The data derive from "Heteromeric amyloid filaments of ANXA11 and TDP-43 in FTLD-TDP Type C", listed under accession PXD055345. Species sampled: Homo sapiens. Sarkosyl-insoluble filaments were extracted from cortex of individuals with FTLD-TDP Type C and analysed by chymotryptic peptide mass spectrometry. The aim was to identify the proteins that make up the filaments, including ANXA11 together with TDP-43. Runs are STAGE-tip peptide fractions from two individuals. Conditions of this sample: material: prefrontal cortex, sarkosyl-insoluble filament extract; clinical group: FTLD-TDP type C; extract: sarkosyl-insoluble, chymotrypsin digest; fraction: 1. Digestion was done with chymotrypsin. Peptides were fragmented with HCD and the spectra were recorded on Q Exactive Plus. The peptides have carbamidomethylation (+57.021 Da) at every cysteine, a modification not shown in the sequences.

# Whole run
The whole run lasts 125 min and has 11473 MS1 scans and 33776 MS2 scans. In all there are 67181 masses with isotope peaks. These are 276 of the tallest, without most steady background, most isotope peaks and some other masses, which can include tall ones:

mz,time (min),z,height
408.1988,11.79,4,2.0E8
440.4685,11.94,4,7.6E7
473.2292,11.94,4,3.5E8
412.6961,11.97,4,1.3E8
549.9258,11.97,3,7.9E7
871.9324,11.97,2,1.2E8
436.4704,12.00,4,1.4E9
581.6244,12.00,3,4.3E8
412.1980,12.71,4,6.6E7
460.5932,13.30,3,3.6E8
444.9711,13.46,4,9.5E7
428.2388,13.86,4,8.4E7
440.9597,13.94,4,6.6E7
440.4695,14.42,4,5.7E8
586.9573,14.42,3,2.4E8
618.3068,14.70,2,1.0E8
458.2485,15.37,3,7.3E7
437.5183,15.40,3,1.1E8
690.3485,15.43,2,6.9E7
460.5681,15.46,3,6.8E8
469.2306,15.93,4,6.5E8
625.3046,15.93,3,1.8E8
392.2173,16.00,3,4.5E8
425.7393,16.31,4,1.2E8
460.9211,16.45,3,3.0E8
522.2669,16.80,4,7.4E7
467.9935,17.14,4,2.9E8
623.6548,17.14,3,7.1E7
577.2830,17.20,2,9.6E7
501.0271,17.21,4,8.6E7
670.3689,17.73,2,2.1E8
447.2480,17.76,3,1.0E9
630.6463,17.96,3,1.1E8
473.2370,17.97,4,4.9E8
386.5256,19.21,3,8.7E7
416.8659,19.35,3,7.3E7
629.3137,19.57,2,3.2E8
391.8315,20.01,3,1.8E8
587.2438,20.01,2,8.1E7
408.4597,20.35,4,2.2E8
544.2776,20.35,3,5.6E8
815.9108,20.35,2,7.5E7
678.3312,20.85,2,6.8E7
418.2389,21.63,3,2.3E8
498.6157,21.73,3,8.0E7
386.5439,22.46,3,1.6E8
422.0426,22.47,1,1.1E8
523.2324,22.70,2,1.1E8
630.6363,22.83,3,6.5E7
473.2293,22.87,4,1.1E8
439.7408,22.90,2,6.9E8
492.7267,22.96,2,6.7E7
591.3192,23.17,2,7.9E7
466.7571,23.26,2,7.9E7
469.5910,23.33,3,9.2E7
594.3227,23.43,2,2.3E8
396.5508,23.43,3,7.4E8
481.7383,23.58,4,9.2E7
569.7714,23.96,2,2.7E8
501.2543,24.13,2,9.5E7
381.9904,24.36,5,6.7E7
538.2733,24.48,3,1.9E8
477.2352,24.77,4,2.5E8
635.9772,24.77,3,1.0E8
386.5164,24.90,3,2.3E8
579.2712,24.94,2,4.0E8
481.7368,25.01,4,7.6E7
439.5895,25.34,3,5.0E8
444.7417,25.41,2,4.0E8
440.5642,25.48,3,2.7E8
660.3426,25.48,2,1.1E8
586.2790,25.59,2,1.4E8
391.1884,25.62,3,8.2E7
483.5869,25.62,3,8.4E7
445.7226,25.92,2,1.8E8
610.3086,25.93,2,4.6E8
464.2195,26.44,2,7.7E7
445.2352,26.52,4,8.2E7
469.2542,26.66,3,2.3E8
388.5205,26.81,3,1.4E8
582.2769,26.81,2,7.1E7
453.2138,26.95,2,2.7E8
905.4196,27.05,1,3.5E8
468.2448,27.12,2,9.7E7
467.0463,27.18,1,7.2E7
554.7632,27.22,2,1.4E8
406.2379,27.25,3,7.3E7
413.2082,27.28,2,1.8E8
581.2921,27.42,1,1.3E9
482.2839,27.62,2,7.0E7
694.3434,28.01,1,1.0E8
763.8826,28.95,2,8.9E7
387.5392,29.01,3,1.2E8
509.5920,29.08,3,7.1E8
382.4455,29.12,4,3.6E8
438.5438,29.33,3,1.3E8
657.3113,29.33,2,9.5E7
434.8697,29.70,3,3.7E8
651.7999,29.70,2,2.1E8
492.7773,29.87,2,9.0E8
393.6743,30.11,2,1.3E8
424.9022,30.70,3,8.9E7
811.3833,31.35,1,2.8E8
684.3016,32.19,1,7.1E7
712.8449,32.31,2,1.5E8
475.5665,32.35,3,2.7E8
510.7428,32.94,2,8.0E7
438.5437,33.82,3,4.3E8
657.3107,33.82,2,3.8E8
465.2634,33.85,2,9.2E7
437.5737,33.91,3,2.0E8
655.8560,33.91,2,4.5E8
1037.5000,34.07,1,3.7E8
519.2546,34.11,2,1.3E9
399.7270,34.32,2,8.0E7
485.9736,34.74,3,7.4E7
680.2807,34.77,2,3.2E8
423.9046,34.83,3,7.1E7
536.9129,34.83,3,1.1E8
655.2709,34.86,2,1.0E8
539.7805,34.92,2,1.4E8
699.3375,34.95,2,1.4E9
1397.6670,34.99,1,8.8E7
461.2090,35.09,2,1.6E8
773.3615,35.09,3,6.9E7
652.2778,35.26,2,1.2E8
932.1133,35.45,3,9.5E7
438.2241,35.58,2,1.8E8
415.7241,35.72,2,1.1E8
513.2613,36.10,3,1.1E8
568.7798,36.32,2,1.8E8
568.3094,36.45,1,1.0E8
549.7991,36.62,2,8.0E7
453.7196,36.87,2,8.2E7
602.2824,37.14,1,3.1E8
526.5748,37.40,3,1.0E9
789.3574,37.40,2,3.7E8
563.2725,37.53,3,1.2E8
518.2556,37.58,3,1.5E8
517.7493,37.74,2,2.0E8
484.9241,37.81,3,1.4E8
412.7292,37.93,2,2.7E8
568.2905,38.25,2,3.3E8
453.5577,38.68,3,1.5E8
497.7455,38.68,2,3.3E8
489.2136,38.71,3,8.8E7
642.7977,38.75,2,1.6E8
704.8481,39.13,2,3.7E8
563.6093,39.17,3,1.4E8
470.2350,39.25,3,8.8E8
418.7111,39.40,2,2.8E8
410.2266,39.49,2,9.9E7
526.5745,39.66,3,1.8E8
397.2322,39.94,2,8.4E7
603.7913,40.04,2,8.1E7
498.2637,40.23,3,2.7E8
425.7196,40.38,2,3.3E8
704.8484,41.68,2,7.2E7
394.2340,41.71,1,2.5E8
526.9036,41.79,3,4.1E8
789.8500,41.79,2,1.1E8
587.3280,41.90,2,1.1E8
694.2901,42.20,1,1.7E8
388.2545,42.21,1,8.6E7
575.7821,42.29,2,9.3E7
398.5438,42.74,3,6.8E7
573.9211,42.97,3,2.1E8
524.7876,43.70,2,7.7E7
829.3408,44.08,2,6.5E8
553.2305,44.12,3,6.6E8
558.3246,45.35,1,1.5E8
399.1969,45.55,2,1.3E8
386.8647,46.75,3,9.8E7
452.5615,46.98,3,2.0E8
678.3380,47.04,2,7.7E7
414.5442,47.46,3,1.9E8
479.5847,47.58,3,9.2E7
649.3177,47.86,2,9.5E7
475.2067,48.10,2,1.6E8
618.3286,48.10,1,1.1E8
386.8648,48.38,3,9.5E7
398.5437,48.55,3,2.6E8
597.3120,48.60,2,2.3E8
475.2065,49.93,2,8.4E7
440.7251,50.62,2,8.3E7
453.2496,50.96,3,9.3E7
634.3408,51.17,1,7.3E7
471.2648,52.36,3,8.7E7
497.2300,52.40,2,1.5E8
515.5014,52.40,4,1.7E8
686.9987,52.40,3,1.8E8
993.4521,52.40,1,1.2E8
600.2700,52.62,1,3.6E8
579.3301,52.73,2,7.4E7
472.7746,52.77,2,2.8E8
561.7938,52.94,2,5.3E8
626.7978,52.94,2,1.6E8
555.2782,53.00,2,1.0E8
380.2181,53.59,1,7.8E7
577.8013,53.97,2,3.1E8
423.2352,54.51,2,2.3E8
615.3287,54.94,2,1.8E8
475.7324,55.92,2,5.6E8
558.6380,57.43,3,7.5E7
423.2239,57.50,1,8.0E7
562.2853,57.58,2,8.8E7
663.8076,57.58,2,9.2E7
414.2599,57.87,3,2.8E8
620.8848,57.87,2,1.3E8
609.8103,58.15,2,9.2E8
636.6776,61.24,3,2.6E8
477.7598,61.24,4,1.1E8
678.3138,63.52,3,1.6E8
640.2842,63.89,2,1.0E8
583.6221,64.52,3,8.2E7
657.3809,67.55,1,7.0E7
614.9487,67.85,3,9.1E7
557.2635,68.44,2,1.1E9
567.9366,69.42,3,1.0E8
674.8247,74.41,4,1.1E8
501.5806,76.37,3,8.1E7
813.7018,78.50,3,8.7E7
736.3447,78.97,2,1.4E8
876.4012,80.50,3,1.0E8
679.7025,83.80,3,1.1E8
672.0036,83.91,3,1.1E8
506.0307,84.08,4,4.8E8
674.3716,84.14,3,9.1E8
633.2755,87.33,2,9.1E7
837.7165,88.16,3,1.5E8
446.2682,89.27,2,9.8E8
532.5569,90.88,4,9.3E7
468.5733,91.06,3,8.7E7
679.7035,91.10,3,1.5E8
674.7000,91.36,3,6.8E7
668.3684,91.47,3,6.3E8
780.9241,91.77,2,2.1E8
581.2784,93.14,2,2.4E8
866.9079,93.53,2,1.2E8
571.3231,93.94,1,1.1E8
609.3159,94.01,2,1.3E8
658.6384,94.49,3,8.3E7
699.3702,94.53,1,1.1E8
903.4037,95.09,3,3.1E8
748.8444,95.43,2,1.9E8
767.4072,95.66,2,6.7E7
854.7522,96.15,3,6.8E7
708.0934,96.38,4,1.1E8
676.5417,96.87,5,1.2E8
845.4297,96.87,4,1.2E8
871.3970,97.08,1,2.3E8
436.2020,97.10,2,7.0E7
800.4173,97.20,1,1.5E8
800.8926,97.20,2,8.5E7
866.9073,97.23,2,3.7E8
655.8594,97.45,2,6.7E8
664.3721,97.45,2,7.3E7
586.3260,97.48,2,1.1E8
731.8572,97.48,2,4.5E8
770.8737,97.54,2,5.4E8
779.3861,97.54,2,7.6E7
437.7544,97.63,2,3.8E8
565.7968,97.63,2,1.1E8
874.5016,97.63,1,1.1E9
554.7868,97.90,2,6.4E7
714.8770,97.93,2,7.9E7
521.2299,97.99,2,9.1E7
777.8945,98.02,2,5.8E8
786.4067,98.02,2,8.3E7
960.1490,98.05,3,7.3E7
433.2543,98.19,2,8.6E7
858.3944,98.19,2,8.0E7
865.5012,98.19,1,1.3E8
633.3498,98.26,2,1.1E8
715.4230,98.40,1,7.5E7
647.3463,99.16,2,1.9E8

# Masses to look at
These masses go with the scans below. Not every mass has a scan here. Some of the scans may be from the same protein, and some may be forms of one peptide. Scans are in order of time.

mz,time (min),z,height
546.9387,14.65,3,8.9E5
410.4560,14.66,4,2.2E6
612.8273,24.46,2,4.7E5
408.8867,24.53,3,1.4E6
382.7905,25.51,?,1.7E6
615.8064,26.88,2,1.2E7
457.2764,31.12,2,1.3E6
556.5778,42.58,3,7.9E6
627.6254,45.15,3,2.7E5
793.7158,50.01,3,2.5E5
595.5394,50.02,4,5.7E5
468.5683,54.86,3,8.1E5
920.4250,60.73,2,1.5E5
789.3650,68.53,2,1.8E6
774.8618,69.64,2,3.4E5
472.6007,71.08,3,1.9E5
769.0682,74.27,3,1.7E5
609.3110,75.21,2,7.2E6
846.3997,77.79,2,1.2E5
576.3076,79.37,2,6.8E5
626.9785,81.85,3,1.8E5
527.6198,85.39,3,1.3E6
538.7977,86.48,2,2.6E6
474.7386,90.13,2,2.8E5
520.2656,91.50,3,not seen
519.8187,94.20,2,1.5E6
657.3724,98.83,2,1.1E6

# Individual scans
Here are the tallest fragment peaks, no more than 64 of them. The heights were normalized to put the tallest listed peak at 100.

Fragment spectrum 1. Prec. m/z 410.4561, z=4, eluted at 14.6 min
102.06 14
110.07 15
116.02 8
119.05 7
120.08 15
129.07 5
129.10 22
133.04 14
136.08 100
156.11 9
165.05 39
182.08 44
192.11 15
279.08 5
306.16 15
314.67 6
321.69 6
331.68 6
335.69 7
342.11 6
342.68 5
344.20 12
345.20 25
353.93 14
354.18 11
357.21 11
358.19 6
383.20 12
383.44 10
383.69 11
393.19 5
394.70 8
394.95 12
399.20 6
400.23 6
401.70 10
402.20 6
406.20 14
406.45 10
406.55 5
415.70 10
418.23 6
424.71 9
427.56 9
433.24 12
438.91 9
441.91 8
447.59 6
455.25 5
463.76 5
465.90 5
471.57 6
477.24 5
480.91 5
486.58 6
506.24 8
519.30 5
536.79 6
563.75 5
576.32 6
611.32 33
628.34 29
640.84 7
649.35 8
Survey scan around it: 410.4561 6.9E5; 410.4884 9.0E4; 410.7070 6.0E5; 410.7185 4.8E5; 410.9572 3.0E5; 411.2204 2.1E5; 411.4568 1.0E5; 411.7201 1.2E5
Candidate: KRDLDARAKNECY
Confidence in the match: 0.99
From: TBC1 domain family member 9B (TBC1D9B, Q66K14)
Peaks accounted for: 182.08 y1 | 342.11 y2 | 506.24 y8^2+ | 563.75 y9^2+ | 400.23 b3 | 628.34 b5 | 314.67 b5^2+ | 463.76 b8^2+ | 649.35 b11^2+ | 433.24 b11^3+ | 486.58 b12^3+ | 383.20 b3-NH3 | 192.11 b3-NH3^2+ | 611.32 b5-NH3 | 306.16 b5-NH3^2+ | 519.30 b9-NH3^2+ | 576.32 b10-NH3^2+ | 640.84 b11-NH3^2+ | 406.20 prec-NH3^4+ | 102.06 Imm-E | 133.04 Imm-C(cam) | 136.08 Imm-Y | 406.45 prec-NH3^4+ iso1

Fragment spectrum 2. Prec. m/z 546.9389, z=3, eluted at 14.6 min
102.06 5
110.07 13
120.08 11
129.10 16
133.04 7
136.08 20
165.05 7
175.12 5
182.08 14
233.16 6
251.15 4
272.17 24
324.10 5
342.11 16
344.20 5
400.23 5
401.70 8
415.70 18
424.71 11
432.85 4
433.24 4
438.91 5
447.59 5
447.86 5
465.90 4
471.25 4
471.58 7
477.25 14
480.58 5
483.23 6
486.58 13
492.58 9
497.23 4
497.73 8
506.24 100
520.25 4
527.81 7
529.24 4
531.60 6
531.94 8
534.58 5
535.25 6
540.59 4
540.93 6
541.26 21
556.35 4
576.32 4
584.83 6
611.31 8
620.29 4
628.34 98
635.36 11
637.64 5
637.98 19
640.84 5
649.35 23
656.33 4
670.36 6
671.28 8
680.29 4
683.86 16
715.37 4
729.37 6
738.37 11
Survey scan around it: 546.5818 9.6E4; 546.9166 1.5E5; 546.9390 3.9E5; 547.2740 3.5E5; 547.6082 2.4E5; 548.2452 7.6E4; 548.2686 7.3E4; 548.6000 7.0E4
The same neutral mass as scan 1, at another charge and at about the same time. The peaks in common include scan 1's b3, b5, b11^2+, y1, y2 and y8^2+.
Candidate: KRDLDARAKNECY
Confidence in the match: 0.99
From: TBC1 domain family member 9B (TBC1D9B, Q66K14)
Peaks accounted for: 182.08 y1 | 342.11 y2 | 506.24 y8^2+ | 620.29 y10^2+ | 400.23 b3 | 628.34 b5 | 527.81 b9^2+ | 584.83 b10^2+ | 649.35 b11^2+ | 729.37 b12^2+ | 324.10 y2-H2O | 497.23 y8-H2O^2+ | 497.73 y8-NH3^2+ | 611.31 b5-NH3 | 576.32 b10-NH3^2+ | 640.84 b11-NH3^2+ | 540.93 prec-H2O^3+ | 102.06 Imm-E | 133.04 Imm-C(cam) | 136.08 Imm-Y

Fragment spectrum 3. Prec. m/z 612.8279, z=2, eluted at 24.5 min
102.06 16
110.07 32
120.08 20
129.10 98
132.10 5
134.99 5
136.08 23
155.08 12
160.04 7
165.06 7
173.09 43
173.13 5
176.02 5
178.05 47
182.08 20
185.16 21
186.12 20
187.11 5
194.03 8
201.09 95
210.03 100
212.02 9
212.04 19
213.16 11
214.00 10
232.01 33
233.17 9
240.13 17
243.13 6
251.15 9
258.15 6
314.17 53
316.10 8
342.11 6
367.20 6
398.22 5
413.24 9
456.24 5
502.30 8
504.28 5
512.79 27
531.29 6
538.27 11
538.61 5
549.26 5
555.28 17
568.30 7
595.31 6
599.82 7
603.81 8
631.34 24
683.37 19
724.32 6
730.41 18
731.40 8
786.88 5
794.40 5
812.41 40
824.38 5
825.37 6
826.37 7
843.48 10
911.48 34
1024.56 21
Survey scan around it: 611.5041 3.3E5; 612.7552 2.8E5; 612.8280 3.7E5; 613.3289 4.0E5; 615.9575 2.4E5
Candidate: AELVEKSTGKY
Confidence in the match: 0.99
From: TBC1 domain family member 9B (TBC1D9B, Q66K14)
Peaks accounted for: 182.08 y1 | 367.20 y3 | 555.28 y5 | 683.37 y6 | 812.41 y7 | 911.48 y8 | 456.24 y8^2+ | 1024.56 y9 | 512.79 y9^2+ | 201.09 b2 | 314.17 b3 | 413.24 b4 | 794.40 y7-H2O | 504.28 y9-NH3^2+ | 568.30 y10-H2O^2+ | 173.09 a2 | 102.06 Imm-E | 136.08 Imm-Y

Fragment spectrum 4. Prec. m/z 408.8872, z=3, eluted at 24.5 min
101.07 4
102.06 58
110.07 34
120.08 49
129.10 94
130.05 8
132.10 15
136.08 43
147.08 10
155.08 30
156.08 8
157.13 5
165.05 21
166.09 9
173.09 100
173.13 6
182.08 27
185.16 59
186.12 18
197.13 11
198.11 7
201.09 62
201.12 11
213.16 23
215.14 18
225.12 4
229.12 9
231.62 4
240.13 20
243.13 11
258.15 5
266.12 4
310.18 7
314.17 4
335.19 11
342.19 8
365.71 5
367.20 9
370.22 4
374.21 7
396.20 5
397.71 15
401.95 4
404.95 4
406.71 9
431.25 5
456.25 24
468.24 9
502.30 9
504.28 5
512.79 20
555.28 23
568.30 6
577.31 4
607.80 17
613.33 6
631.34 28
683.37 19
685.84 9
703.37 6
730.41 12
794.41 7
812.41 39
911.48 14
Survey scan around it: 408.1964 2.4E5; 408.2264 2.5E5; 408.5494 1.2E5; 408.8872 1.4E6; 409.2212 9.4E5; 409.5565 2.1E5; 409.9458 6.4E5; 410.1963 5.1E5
Same neutral mass as scan 3, in a different charge state and at about the same time. The peaks in common include scan 3's y1, y3, y5, y6, y7, y8, y8^2+ and y9^2+.
Candidate: AELVEKSTGKY
Confidence in the match: 0.99
From: TBC1 domain family member 9B (TBC1D9B, Q66K14)
Peaks accounted for: 182.08 y1 | 310.18 y2 | 367.20 y3 | 468.24 y4 | 555.28 y5 | 683.37 y6 | 342.19 y6^2+ | 812.41 y7 | 406.71 y7^2+ | 911.48 y8 | 456.25 y8^2+ | 512.79 y9^2+ | 577.31 y10^2+ | 201.09 b2 | 314.17 b3 | 147.08 y2-NH3^2+ | 794.41 y7-H2O | 397.71 y7-H2O^2+ | 568.30 y10-H2O^2+ | 173.09 a2 | 185.16 LV-CO internal | 186.12 GK internal | 201.12 VE-CO internal | 213.16 LV internal | 215.14 EL-CO internal | 225.12 EL-H2O internal | 229.12 VE internal | 240.13 EK-H2O internal | 243.13 EL internal | 258.15 EK internal | 374.21 KSTG internal | 102.06 Imm-E | 136.08 Imm-Y

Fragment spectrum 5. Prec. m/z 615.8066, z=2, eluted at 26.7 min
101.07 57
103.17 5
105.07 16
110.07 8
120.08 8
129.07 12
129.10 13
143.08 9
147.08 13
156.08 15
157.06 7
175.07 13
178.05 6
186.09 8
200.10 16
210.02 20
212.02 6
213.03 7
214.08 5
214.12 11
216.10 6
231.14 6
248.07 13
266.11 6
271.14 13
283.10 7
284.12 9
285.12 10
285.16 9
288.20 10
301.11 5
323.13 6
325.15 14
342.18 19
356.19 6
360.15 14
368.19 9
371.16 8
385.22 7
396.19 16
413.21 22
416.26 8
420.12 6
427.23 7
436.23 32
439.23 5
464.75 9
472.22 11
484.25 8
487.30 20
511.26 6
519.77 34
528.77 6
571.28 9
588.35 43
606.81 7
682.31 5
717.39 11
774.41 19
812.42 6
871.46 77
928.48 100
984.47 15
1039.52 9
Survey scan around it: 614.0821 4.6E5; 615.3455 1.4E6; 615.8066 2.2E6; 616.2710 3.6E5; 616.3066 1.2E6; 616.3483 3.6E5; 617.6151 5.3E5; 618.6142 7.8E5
Candidate: SSQGPGETAQRL
Confidence in the match: 0.99
From: Hormone-sensitive lipase (LIPE, Q05469)
Peaks accounted for: 288.20 y2 | 416.26 y3 | 487.30 y4 | 588.35 y5 | 717.39 y6 | 774.41 y7 | 871.46 y8 | 436.23 y8^2+ | 928.48 y9 | 464.75 y9^2+ | 528.77 y10^2+ | 175.07 b2 | 360.15 b4 | 427.23 y8-H2O^2+ | 1039.52 y10-NH3 | 519.77 y10-H2O^2+ | 157.06 b2-H2O | 285.12 b3-H2O | 147.08 a2 | 186.09 QG internal | 200.10 AQ internal | 216.10 SQ internal | 266.11 PGE-H2O internal | 284.12 PGE internal | 101.07 Imm-Q

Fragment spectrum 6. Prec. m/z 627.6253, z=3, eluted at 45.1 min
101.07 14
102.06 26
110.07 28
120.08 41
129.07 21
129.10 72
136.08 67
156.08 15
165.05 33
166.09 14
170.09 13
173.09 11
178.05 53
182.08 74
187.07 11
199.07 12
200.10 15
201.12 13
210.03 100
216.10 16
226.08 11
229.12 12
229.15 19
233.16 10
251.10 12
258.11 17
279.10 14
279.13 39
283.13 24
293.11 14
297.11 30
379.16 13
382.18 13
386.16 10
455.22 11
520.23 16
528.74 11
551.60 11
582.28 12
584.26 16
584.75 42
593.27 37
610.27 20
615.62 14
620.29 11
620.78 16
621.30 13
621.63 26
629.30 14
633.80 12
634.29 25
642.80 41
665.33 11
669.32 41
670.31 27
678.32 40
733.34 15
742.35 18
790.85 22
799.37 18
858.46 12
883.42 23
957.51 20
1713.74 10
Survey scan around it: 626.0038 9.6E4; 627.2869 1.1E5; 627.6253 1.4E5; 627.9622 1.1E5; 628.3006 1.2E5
Candidate: QKRHDDFEEVAQNTY as its M+1 isotope
Confidence in the match: 0.99
From: Kalirin (KALRN, O60229)
Peaks accounted for: 182.08 y1 | 283.13 y2 | 528.74 b8^2+ | 593.27 b9^2+ | 642.80 b10^2+ | 678.32 b11^2+ | 742.35 b12^2+ | 799.37 b13^2+ | 379.16 y3-H2O | 120.08 b2-H2O^2+ | 382.18 b6-NH3^2+ | 455.22 b7-H2O^2+ | 520.23 b8-NH3^2+ | 584.26 b9-H2O^2+ | 584.75 b9-NH3^2+ | 633.80 b10-H2O^2+ | 634.29 b10-NH3^2+ | 669.32 b11-H2O^2+ | 733.34 b12-H2O^2+ | 790.85 b13-NH3^2+ | 101.07 a1 | 621.30 prec-H2O^3+ | 200.10 AQ internal | 201.12 EV-CO internal | 216.10 NT internal | 229.12 EV internal | 102.06 Imm-E | 110.07 Imm-H | 136.08 Imm-Y | 621.63 prec-H2O^3+ iso1

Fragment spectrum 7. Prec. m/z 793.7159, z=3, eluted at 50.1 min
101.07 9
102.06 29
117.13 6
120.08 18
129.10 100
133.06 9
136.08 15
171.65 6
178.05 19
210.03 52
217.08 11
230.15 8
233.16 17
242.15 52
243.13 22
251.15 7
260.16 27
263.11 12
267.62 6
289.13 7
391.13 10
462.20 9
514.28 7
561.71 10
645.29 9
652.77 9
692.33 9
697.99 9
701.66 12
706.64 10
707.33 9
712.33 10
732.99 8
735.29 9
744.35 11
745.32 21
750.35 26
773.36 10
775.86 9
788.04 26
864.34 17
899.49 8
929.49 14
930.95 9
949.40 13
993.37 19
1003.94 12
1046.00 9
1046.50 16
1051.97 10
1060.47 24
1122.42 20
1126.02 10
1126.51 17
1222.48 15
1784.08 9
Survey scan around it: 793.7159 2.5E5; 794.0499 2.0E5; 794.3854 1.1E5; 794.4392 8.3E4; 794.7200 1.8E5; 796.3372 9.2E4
Candidate: KCTESEEEEVTKGKENQLQL
Confidence in the match: 0.99
From: Ubiquitin carboxyl-terminal hydrolase 14 (USP14, P54578)
Peaks accounted for: 260.16 y2 | 929.49 y8 | 930.95 y16^2+ | 1046.00 y18^2+ | 1126.02 y19^2+ | 289.13 b2 | 735.29 b6 | 864.34 b7 | 993.37 b8 | 1122.42 b9 | 561.71 b9^2+ | 1003.94 b17^2+ | 1060.47 b18^2+ | 242.15 y2-H2O | 243.13 y2-NH3 | 652.77 b11-H2O^2+ | 745.32 b13-H2O^2+ | 1051.97 b18-NH3^2+ | 788.04 prec-NH3^3+ | 391.13 CTE internal | 101.07 Imm-Q | 102.06 Imm-E | 1046.50 y18^2+ iso1 | 1126.51 y19^2+ iso1

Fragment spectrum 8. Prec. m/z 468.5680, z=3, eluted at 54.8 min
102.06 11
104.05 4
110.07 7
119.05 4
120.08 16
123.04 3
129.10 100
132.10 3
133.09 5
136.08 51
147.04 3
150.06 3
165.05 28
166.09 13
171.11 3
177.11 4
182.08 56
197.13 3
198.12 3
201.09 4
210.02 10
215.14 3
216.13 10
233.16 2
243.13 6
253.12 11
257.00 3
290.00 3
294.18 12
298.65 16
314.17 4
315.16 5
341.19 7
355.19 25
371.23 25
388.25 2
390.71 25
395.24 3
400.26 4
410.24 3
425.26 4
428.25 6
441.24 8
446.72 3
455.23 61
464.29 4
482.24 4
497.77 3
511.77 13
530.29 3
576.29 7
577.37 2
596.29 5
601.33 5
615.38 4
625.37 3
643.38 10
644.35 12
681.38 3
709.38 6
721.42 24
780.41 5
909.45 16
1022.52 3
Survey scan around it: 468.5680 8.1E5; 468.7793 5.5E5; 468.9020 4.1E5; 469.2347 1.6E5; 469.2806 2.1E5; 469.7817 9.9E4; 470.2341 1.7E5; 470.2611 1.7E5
Candidate: RTSHNLAELEAY
Confidence in the match: 0.99
From: Hormone-sensitive lipase (LIPE, Q05469)
Peaks accounted for: 182.08 y1 | 253.12 y2 | 482.24 b4 | 596.29 b5 | 298.65 b5^2+ | 709.38 b6 | 355.19 b6^2+ | 780.41 b7 | 390.71 b7^2+ | 909.45 b8 | 455.23 b8^2+ | 511.77 b9^2+ | 576.29 b10^2+ | 446.72 b8-NH3^2+ | 681.38 a6 | 201.09 AE internal | 215.14 EL-CO internal | 243.13 EL internal | 314.17 LAE internal | 102.06 Imm-E | 110.07 Imm-H | 136.08 Imm-Y

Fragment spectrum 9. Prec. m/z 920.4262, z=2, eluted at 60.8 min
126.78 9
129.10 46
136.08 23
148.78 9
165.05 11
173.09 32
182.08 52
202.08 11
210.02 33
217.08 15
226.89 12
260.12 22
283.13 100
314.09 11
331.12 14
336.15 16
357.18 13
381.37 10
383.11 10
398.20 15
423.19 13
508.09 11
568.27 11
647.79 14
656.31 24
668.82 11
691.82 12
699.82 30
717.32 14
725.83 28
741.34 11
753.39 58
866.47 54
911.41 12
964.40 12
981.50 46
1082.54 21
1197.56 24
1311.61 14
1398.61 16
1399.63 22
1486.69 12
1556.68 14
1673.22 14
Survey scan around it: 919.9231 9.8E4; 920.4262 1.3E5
Candidate: KGPDQNILDTDNSSATY as its M+1 isotope
Confidence in the match: 0.99
From: Kalirin (KALRN, O60229)
Peaks accounted for: 182.08 y1 | 283.13 y2 | 1556.68 y14 | 398.20 b4 | 753.39 b7 | 866.47 b8 | 981.50 b9 | 1082.54 b10 | 1197.56 b11 | 1311.61 b12 | 656.31 b12^2+ | 699.82 b13^2+ | 336.15 y3-H2O | 423.19 y4-H2O | 647.79 b12-NH3^2+ | 911.41 prec-NH3^2+ | 173.09 AT internal | 202.08 NS internal | 217.08 DT internal | 260.12 SAT internal | 331.12 TDN internal | 568.27 PDQNI internal | 136.08 Imm-Y

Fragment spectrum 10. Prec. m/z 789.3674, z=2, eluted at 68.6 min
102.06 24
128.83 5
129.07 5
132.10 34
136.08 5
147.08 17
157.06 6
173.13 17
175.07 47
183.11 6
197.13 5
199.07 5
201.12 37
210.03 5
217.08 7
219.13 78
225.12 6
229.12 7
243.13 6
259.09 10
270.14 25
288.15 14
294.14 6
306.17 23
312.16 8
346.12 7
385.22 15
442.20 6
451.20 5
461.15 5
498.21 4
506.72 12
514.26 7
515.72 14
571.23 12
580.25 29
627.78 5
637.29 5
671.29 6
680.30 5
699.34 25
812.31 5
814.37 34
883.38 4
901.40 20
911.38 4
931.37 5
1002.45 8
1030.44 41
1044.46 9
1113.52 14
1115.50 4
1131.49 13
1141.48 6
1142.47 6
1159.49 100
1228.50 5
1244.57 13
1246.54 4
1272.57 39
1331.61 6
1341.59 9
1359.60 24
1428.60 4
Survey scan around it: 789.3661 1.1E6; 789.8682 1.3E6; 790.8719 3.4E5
Candidate: DLREGQDSEELSSL
Confidence in the match: 0.99
From: Hormone-sensitive lipase (LIPE, Q05469)
Peaks accounted for: 132.10 y1 | 219.13 y2 | 306.17 y3 | 229.12 b2 | 385.22 b3 | 514.26 b4 | 699.34 b6 | 814.37 b7 | 901.40 b8 | 451.20 b8^2+ | 1030.44 b9 | 515.72 b9^2+ | 1159.49 b10 | 580.25 b10^2+ | 1272.57 b11 | 1359.60 b12 | 680.30 b12^2+ | 288.15 y3-H2O | 1331.61 y12-H2O | 883.38 b8-H2O | 442.20 b8-H2O^2+ | 506.72 b9-H2O^2+ | 1141.48 b10-H2O | 627.78 b11-H2O^2+ | 1341.59 b12-H2O | 671.29 b12-H2O^2+ | 201.12 a2 | 1002.45 a9 | 1131.49 a10 | 1244.57 a11 | 147.08 SS-CO internal | 157.06 SS-H2O internal | 175.07 SS internal | 199.07 SE-H2O internal | 217.08 SE internal | 225.12 EL-H2O internal | 243.13 EL internal | 259.09 EE internal | 346.12 SEE internal | 461.15 DSEE internal | 102.06 Imm-E

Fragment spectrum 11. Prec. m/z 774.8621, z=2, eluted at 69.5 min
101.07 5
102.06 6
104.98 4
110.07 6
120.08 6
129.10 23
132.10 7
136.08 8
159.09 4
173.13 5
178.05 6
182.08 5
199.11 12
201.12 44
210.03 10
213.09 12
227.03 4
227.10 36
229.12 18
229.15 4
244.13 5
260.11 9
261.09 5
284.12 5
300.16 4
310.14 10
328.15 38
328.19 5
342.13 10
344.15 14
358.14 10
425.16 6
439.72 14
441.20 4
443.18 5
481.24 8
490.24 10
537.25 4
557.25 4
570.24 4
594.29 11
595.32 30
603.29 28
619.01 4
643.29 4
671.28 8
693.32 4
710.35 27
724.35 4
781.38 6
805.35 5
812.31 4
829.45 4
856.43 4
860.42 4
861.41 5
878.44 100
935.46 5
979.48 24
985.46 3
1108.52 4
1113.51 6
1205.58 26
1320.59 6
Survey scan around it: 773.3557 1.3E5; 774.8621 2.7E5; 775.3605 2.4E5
Candidate: DLDPETPAN(+0.98)GYRSL
Confidence in the match: 0.99
From: Hormone-sensitive lipase (LIPE, Q05469)
Peaks accounted for: 132.10 y1 | 595.32 y5 | 710.35 y6 | 781.38 y7 | 878.44 y8 | 439.72 y8^2+ | 979.48 y9 | 490.24 y9^2+ | 1108.52 y10 | 1205.58 y11 | 603.29 y11^2+ | 1320.59 y12 | 229.12 b2 | 344.15 b3 | 441.20 b4 | 570.24 b5 | 671.28 b6 | 693.32 y6-NH3 | 860.42 y8-H2O | 861.41 y8-NH3 | 481.24 y9-H2O^2+ | 594.29 y11-H2O^2+ | 201.12 a2 | 643.29 a6 | 199.11 TP internal | 213.09 DP internal | 227.10 PE internal | 284.12 PAN(+0.98) internal | 310.14 PET-H2O internal | 328.15 PET internal | 342.13 DPE internal | 443.18 DPET internal | 102.06 Imm-E | 136.08 Imm-Y

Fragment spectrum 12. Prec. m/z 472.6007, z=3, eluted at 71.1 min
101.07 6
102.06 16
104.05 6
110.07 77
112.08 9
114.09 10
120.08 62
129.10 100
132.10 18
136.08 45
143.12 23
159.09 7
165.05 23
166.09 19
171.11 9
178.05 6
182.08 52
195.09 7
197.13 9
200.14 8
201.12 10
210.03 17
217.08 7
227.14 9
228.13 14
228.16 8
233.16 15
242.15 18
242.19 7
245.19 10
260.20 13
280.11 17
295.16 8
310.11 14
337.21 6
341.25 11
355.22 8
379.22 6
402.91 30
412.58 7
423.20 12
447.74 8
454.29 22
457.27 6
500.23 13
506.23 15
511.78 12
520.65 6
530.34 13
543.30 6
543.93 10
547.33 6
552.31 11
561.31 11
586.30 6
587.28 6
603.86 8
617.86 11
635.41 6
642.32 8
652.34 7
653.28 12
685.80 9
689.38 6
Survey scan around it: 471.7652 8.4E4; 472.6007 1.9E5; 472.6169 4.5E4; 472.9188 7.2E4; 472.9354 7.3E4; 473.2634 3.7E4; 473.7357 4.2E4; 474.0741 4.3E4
Candidate: HGDLTEKLKVLY
Confidence in the match: 0.99
From: TBC1 domain family member 9B (TBC1D9B, Q66K14)
Peaks accounted for: 182.08 y1 | 295.16 y2 | 635.41 y5 | 195.09 b2 | 310.11 b3 | 423.20 b4 | 653.28 b6 | 447.74 b8^2+ | 511.78 b9^2+ | 561.31 b10^2+ | 617.86 b11^2+ | 506.23 b5-H2O | 552.31 b10-H2O^2+ | 102.06 Imm-E | 110.07 Imm-H | 136.08 Imm-Y

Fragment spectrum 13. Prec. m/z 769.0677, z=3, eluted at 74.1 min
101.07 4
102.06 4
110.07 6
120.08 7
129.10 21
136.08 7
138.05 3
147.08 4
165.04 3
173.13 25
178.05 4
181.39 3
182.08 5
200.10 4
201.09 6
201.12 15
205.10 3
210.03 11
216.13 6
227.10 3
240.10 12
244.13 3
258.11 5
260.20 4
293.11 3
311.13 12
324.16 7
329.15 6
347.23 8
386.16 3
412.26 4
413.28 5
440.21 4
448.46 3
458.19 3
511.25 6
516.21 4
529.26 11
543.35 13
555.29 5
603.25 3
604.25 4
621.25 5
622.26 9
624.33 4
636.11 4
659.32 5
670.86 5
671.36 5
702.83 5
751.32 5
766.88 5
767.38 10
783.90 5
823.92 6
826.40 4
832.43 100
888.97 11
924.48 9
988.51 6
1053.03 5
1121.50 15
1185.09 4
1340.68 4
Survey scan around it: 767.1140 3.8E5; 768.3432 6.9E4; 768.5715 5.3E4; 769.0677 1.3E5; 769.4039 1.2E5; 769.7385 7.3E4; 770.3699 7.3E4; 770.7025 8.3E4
Candidate: SLEQALPPEPKEENAEPVSKL
Confidence in the match: 0.99
From: FAS-associated factor 1 (FAF1, Q9UNN5)
Peaks accounted for: 260.20 y2 | 347.23 y3 | 543.35 y5 | 670.86 y12^2+ | 783.90 y14^2+ | 832.43 y15^2+ | 888.97 y16^2+ | 924.48 y17^2+ | 988.51 y18^2+ | 1053.03 y19^2+ | 201.12 b2 | 529.26 b5 | 823.92 y15-NH3^2+ | 440.21 b4-H2O | 511.25 b5-H2O | 624.33 b6-H2O | 173.13 a2 | 200.10 QA internal | 201.09 AE internal | 216.13 SK internal | 227.10 PE internal | 240.10 EQ-H2O internal | 258.11 EQ internal | 311.13 EQA-H2O internal | 324.16 PPE internal | 329.15 EQA internal | 412.26 PVSK internal | 101.07 Imm-Q | 102.06 Imm-E | 671.36 y12^2+ iso1

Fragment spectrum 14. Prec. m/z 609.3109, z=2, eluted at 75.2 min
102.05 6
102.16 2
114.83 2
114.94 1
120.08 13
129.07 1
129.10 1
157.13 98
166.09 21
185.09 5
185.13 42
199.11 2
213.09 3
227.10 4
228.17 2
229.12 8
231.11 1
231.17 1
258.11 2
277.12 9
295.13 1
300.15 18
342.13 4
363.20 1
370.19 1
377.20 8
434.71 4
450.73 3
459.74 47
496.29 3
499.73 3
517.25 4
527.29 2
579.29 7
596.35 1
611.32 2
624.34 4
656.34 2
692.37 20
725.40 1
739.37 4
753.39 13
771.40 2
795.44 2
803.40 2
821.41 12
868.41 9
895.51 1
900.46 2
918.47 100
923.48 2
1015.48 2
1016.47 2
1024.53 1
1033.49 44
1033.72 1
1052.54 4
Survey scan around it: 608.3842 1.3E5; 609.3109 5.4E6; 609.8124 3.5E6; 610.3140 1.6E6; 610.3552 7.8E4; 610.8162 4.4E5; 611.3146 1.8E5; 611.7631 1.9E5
Candidate: AIDPELRGAEF
Confidence in the match: 0.99
From: Hormone-sensitive lipase (LIPE, Q05469)
Peaks accounted for: 166.09 y1 | 295.13 y2 | 579.29 y5 | 692.37 y6 | 821.41 y7 | 918.47 y8 | 459.74 y8^2+ | 1033.49 y9 | 517.25 y9^2+ | 185.13 b2 | 300.15 b3 | 795.44 b7 | 1052.54 b10 | 277.12 y2-H2O | 803.40 y7-H2O | 900.46 y8-H2O | 450.73 y8-H2O^2+ | 1015.48 y9-H2O | 1016.47 y9-NH3 | 157.13 a2 | 129.07 GA internal | 185.09 DP-CO internal | 199.11 PE-CO internal | 213.09 DP internal | 227.10 PE internal | 229.12 ID internal | 258.11 GAE internal | 342.13 DPE internal | 496.29 PELR internal | 624.34 PELRGA internal | 120.08 Imm-F

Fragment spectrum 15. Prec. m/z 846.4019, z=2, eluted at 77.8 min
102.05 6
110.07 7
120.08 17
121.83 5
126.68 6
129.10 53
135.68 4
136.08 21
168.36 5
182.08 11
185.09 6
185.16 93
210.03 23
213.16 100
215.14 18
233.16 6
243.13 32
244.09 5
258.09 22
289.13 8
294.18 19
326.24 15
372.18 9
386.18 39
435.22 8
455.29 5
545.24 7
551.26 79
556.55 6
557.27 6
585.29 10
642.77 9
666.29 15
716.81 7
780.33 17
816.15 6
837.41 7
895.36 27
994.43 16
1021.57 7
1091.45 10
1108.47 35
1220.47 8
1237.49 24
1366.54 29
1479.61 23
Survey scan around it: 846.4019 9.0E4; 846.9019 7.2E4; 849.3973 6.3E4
Candidate: LVLEENVDNDPCKF
Confidence in the match: 0.99
From: Kalirin (KALRN, O60229)
Peaks accounted for: 294.18 y2 | 551.26 y4 | 666.29 y5 | 780.33 y6 | 895.36 y7 | 994.43 y8 | 1108.47 y9 | 213.16 b2 | 326.24 b3 | 455.29 b4 | 1091.45 y9-NH3 | 185.16 a2 | 215.14 LE-CO internal | 243.13 LE internal | 244.09 EN internal | 258.09 PC internal | 289.13 CK internal | 372.18 LEE internal | 386.18 PCK internal | 102.05 Imm-E | 120.08 Imm-F

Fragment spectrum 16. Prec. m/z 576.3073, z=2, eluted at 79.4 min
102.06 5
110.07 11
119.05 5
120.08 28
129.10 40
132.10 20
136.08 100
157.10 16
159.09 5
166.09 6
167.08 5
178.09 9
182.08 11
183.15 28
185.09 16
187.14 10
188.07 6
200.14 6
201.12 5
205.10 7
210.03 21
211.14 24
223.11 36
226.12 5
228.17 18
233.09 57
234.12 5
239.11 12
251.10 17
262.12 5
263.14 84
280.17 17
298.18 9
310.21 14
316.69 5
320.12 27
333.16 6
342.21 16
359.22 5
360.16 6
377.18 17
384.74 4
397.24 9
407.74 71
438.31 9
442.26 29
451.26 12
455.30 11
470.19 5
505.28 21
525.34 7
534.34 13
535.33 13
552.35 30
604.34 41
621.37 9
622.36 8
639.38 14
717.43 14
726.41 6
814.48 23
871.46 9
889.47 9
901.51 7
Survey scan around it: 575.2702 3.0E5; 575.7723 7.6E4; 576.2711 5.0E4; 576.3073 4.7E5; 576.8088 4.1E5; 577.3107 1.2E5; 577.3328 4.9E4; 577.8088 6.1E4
Candidate: YSSPIVKNPF
Confidence in the match: 0.99
From: Hormone-sensitive lipase (LIPE, Q05469)
Peaks accounted for: 166.09 y1 | 263.14 y2 | 377.18 y3 | 505.28 y4 | 604.34 y5 | 717.43 y6 | 359.22 y6^2+ | 814.48 y7 | 407.74 y7^2+ | 901.51 y8 | 451.26 y8^2+ | 251.10 b2 | 889.47 b8 | 360.16 y3-NH3 | 442.26 y8-H2O^2+ | 233.09 b2-H2O | 320.12 b3-H2O | 871.46 b8-H2O | 223.11 a2 | 157.10 SP-CO internal | 167.08 SP-H2O internal | 183.15 PI-CO internal | 185.09 SP internal | 211.14 PI internal | 228.17 VK internal | 280.17 SPI-H2O internal | 298.18 SPI internal | 310.21 PIV internal | 342.21 VKN internal | 397.24 SPIV internal | 438.31 PIVK internal | 455.30 IVKN internal | 552.35 PIVKN internal | 120.08 Imm-F | 136.08 Imm-Y

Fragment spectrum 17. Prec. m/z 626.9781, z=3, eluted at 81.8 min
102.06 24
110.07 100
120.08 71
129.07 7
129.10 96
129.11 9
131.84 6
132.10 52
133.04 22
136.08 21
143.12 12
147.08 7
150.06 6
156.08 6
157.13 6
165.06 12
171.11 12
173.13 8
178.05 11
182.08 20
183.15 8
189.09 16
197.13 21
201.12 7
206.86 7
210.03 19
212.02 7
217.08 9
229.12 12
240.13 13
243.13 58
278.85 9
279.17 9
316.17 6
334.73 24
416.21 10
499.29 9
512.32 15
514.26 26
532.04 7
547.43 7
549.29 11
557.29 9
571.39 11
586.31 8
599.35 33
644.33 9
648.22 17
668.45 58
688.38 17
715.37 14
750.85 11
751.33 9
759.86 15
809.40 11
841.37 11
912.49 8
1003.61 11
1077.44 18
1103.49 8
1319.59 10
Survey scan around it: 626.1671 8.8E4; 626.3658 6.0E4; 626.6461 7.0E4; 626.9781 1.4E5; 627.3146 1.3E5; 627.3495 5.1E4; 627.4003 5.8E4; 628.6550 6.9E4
Candidate: SEKAGLECSDIEKAVEL as its M+1 isotope
Confidence in the match: 0.99
From: Kalirin (KALRN, O60229)
Peaks accounted for: 132.10 y1 | 688.38 y6 | 217.08 b2 | 416.21 b4 | 586.31 b6 | 715.37 b7 | 1077.44 b10 | 1319.59 b12 | 759.86 b14^2+ | 809.40 b15^2+ | 243.13 y2-H2O | 750.85 b14-H2O^2+ | 189.09 a2 | 102.06 Imm-E | 133.04 Imm-C(cam)

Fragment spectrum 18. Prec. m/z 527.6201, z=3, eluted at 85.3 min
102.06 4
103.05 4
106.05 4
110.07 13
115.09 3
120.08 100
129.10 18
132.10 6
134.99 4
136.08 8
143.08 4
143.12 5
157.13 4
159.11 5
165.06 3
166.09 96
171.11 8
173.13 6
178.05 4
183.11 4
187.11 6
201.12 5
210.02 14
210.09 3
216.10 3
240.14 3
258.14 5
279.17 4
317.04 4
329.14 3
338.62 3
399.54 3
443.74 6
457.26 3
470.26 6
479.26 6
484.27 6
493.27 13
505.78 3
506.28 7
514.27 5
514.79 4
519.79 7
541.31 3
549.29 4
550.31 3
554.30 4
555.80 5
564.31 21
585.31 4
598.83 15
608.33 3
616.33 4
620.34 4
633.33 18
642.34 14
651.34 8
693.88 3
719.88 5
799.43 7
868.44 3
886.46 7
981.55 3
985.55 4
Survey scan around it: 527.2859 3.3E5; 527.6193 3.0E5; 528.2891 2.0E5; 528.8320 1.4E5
Candidate: KRNETGLSVAASSLF as its M+1 isotope
Confidence in the match: 0.90
From: Hormone-sensitive lipase (LIPE, Q05469)
Peaks accounted for: 166.09 y1 | 279.17 y2 | 799.43 b7 | 886.46 b8 | 443.74 b8^2+ | 985.55 b9 | 493.27 b9^2+ | 564.31 b11^2+ | 651.34 b13^2+ | 484.27 b9-H2O^2+ | 519.79 b10-H2O^2+ | 555.80 b11-NH3^2+ | 598.83 b12-H2O^2+ | 642.34 b13-H2O^2+ | 115.09 AA-CO internal | 143.08 AA internal | 143.12 GL-CO internal | 159.11 SV-CO internal | 171.11 GL internal | 173.13 LS-CO internal | 183.11 LS-H2O internal | 187.11 SV internal | 201.12 LS internal | 240.14 GLS-H2O internal | 258.14 GLS internal | 102.06 Imm-E | 120.08 Imm-F

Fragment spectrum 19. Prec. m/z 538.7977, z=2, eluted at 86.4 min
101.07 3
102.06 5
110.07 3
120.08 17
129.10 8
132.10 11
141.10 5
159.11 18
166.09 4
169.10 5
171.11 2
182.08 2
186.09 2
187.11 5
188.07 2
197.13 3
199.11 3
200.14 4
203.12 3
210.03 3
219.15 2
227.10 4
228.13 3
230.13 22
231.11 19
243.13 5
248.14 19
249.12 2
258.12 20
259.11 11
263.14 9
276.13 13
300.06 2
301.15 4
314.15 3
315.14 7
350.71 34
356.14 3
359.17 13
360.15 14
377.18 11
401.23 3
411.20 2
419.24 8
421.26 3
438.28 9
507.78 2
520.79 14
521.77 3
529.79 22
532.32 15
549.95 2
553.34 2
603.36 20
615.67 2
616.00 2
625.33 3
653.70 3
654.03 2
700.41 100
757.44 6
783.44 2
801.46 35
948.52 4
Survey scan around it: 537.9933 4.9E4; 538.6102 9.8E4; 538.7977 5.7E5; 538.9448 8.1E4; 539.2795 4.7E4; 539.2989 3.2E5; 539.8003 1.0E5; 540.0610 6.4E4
Candidate: QFTPAIRPF
Confidence in the match: 0.99
From: Hormone-sensitive lipase (LIPE, Q05469)
Peaks accounted for: 166.09 y1 | 263.14 y2 | 419.24 y3 | 532.32 y4 | 603.36 y5 | 700.41 y6 | 350.71 y6^2+ | 801.46 y7 | 401.23 y7^2+ | 948.52 y8 | 276.13 b2 | 377.18 b3 | 258.12 b2-H2O | 259.11 b2-NH3 | 359.17 b3-H2O | 360.15 b3-NH3 | 101.07 a1 | 248.14 a2 | 529.79 prec-H2O^2+ | 141.10 PA-CO internal | 169.10 PA internal | 171.11 TP-CO internal | 199.11 TP internal | 231.11 FT-H2O internal | 249.12 FT internal | 438.28 PAIR internal | 120.08 Imm-F

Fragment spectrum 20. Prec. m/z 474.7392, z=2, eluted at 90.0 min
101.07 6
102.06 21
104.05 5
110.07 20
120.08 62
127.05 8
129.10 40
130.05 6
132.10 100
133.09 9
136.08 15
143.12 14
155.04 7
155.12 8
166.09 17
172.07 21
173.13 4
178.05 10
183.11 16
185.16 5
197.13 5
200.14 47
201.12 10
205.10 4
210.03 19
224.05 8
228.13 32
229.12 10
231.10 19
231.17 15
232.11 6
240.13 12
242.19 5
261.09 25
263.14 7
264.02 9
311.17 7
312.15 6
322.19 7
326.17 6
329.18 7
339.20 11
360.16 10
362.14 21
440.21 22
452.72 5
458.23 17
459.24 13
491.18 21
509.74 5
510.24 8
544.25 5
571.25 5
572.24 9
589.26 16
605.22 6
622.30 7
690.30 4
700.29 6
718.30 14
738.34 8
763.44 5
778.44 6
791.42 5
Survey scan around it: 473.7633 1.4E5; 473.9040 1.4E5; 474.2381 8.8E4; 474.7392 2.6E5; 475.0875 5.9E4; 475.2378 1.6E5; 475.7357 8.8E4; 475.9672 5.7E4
Candidate: NITEMEVL
Confidence in the match: 0.95
From: Hormone-sensitive lipase (LIPE, Q05469)
Peaks accounted for: 132.10 y1 | 231.17 y2 | 228.13 b2 | 329.18 b3 | 458.23 b4 | 589.26 b5 | 718.30 b6 | 311.17 b3-H2O | 312.15 b3-NH3 | 440.21 b4-H2O | 571.25 b5-H2O | 572.24 b5-NH3 | 700.29 b6-H2O | 200.14 a2 | 360.16 MEV internal | 362.14 TEM internal | 491.18 TEME internal | 102.06 Imm-E | 104.05 Imm-M

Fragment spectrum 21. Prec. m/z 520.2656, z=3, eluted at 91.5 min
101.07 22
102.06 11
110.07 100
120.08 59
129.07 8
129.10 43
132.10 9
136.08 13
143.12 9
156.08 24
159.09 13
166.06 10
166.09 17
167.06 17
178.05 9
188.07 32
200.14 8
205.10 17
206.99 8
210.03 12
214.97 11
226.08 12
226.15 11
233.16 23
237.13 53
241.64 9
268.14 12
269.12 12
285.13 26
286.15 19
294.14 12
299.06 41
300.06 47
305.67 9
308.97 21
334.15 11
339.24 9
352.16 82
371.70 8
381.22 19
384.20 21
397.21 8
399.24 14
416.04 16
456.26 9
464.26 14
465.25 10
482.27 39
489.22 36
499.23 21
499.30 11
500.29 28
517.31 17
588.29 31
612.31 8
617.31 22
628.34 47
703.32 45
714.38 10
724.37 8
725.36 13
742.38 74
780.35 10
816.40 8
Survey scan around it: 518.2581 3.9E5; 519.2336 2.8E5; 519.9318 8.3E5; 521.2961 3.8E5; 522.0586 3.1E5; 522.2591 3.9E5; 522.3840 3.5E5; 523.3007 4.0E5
Candidate: ERITQNLDVHFW as its M+1 isotope
Confidence in the match: 0.99
From: Hormone-sensitive lipase (LIPE, Q05469)
Peaks accounted for: 205.10 y1 | 352.16 y2 | 489.22 y3 | 588.29 y4 | 703.32 y5 | 816.40 y6 | 286.15 b2 | 399.24 b3 | 500.29 b4 | 628.34 b5 | 742.38 b6 | 371.70 b6^2+ | 268.14 b2-H2O | 269.12 b2-NH3 | 381.22 b3-H2O | 482.27 b4-H2O | 241.64 b4-H2O^2+ | 305.67 b5-H2O^2+ | 724.37 b6-H2O | 725.36 b6-NH3 | 102.06 a1 | 714.38 a6 | 237.13 VH internal | 285.13 HF internal | 384.20 VHF internal | 499.23 DVHF internal | 499.30 RITQ internal | 101.07 Imm-Q | 110.07 Imm-H | 120.08 Imm-F | 159.09 Imm-W

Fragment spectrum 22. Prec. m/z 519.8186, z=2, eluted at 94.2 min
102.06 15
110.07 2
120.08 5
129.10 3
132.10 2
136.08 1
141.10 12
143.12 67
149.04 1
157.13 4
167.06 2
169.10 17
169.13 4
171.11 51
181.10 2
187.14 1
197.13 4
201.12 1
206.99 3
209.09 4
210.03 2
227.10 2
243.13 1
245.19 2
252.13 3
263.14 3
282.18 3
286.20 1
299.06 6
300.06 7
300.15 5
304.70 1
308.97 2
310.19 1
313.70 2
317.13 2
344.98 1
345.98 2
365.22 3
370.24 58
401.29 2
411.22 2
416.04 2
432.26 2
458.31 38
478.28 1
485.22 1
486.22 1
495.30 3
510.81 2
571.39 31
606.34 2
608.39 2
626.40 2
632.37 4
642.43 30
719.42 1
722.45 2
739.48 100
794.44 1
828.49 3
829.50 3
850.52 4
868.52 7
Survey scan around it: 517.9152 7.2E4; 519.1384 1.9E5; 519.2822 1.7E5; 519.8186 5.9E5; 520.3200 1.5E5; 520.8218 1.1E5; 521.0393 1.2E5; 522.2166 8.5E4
Candidate: GLEPALGRLL
Confidence in the match: 0.99
From: Hormone-sensitive lipase (LIPE, Q05469)
Peaks accounted for: 132.10 y1 | 245.19 y2 | 401.29 y3 | 458.31 y4 | 571.39 y5 | 286.20 y5^2+ | 642.43 y6 | 739.48 y7 | 370.24 y7^2+ | 868.52 y8 | 171.11 b2 | 300.15 b3 | 722.45 y7-NH3 | 850.52 y8-H2O | 143.12 a2 | 510.81 prec-H2O^2+ | 141.10 PA-CO internal | 169.10 PA internal | 209.09 EP-H2O internal | 227.10 EP internal | 243.13 LE internal | 282.18 PAL internal | 411.22 LEPA internal | 495.30 PALGR internal | 608.39 PALGRL internal | 102.06 Imm-E

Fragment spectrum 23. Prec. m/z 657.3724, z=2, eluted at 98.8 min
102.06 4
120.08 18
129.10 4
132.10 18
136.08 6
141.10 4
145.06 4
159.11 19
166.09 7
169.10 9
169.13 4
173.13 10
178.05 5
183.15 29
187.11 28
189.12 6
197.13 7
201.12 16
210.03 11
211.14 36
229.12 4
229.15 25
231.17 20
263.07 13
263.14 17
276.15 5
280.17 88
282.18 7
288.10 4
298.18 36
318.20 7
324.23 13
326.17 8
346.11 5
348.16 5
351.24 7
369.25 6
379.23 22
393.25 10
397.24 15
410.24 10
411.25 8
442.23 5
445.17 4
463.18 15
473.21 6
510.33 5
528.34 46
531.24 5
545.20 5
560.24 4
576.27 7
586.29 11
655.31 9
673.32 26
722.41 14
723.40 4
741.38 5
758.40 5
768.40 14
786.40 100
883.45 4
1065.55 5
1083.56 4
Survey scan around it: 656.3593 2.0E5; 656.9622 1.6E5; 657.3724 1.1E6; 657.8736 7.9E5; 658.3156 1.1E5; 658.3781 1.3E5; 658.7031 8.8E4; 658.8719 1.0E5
Candidate: SLM(+15.99)DPLLPLSVL
Confidence in the match: 0.99
From: Hormone-sensitive lipase (LIPE, Q05469)
Peaks accounted for: 132.10 y1 | 231.17 y2 | 318.20 y3 | 528.34 y5 | 201.12 b2 | 348.16 b3 | 463.18 b4 | 560.24 b5 | 673.32 b6 | 786.40 b7 | 883.45 b8 | 510.33 y5-H2O | 655.31 b6-H2O | 722.41 b7-CH4SO | 768.40 b7-H2O | 1065.55 b10-H2O | 173.13 a2 | 280.17 PLS-H2O internal | 298.18 PLS internal | 324.23 PLL internal | 326.17 DPL internal | 397.24 PLSV internal | 473.21 LM(+15.99)DP internal

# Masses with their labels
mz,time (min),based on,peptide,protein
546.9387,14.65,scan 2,KRDLDARAKNECY,TBC1D9B
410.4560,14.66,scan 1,KRDLDARAKNECY,TBC1D9B
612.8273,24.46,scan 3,AELVEKSTGKY,TBC1D9B
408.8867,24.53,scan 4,AELVEKSTGKY,TBC1D9B
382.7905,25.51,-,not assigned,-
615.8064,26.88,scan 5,SSQGPGETAQRL,LIPE
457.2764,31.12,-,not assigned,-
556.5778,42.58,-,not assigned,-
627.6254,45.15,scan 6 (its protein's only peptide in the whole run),QKRHDDFEEVAQNTY as its M+1 isotope,KALRN (rests on one peptide)
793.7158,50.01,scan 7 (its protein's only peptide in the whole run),KCTESEEEEVTKGKENQLQL,USP14 (rests on one peptide)
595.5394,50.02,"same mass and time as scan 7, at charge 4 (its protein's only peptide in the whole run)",KCTESEEEEVTKGKENQLQL,USP14 (rests on one peptide)
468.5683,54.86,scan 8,RTSHNLAELEAY,LIPE
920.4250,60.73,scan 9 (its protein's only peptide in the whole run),KGPDQNILDTDNSSATY as its M+1 isotope,KALRN (rests on one peptide)
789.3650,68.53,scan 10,DLREGQDSEELSSL,LIPE
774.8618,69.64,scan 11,DLDPETPAN(+0.98)GYRSL,LIPE
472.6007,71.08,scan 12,HGDLTEKLKVLY,TBC1D9B
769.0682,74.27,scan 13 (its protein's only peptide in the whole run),SLEQALPPEPKEENAEPVSKL,FAF1 (rests on one peptide)
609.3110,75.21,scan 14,AIDPELRGAEF,LIPE
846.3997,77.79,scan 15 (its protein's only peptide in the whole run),LVLEENVDNDPCKF,KALRN (rests on one peptide)
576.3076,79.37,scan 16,YSSPIVKNPF,LIPE
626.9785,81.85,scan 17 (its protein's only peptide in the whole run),SEKAGLECSDIEKAVEL as its M+1 isotope,KALRN (rests on one peptide)
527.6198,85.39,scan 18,KRNETGLSVAASSLF as its M+1 isotope,LIPE
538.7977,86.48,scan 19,QFTPAIRPF,LIPE
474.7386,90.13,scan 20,NITEMEVL,LIPE
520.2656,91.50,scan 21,ERITQNLDVHFW as its M+1 isotope,LIPE
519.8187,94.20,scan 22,GLEPALGRLL,LIPE
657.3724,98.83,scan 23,SLM(+15.99)DPLLPLSVL,LIPE

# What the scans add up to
- Scans 1, 2, 3, 4 and 12: 3 peptides of TBC1 domain family member 9B (TBC1D9B, Q66K14). These scans cover residues 278-290, 536-546 and 913-924 of its 1250 residues.
- Scans 5, 8, 10, 11, 14, 16, 18, 19, 20, 21, 22 and 23: 12 peptides of Hormone-sensitive lipase (LIPE, Q05469). These scans cover residues 323-334, 347-356, 363-376, 404-415, 473-481, 497-511, 517-539, 544-551, 609-622, 769-780 and 960-969 of its 1076 residues.
- Scans 6, 9, 15 and 17: 4 peptides of Kalirin (KALRN, O60229). These scans cover residues 577-591, 2077-2093, 2180-2193 and 2505-2521 of its 2986 residues.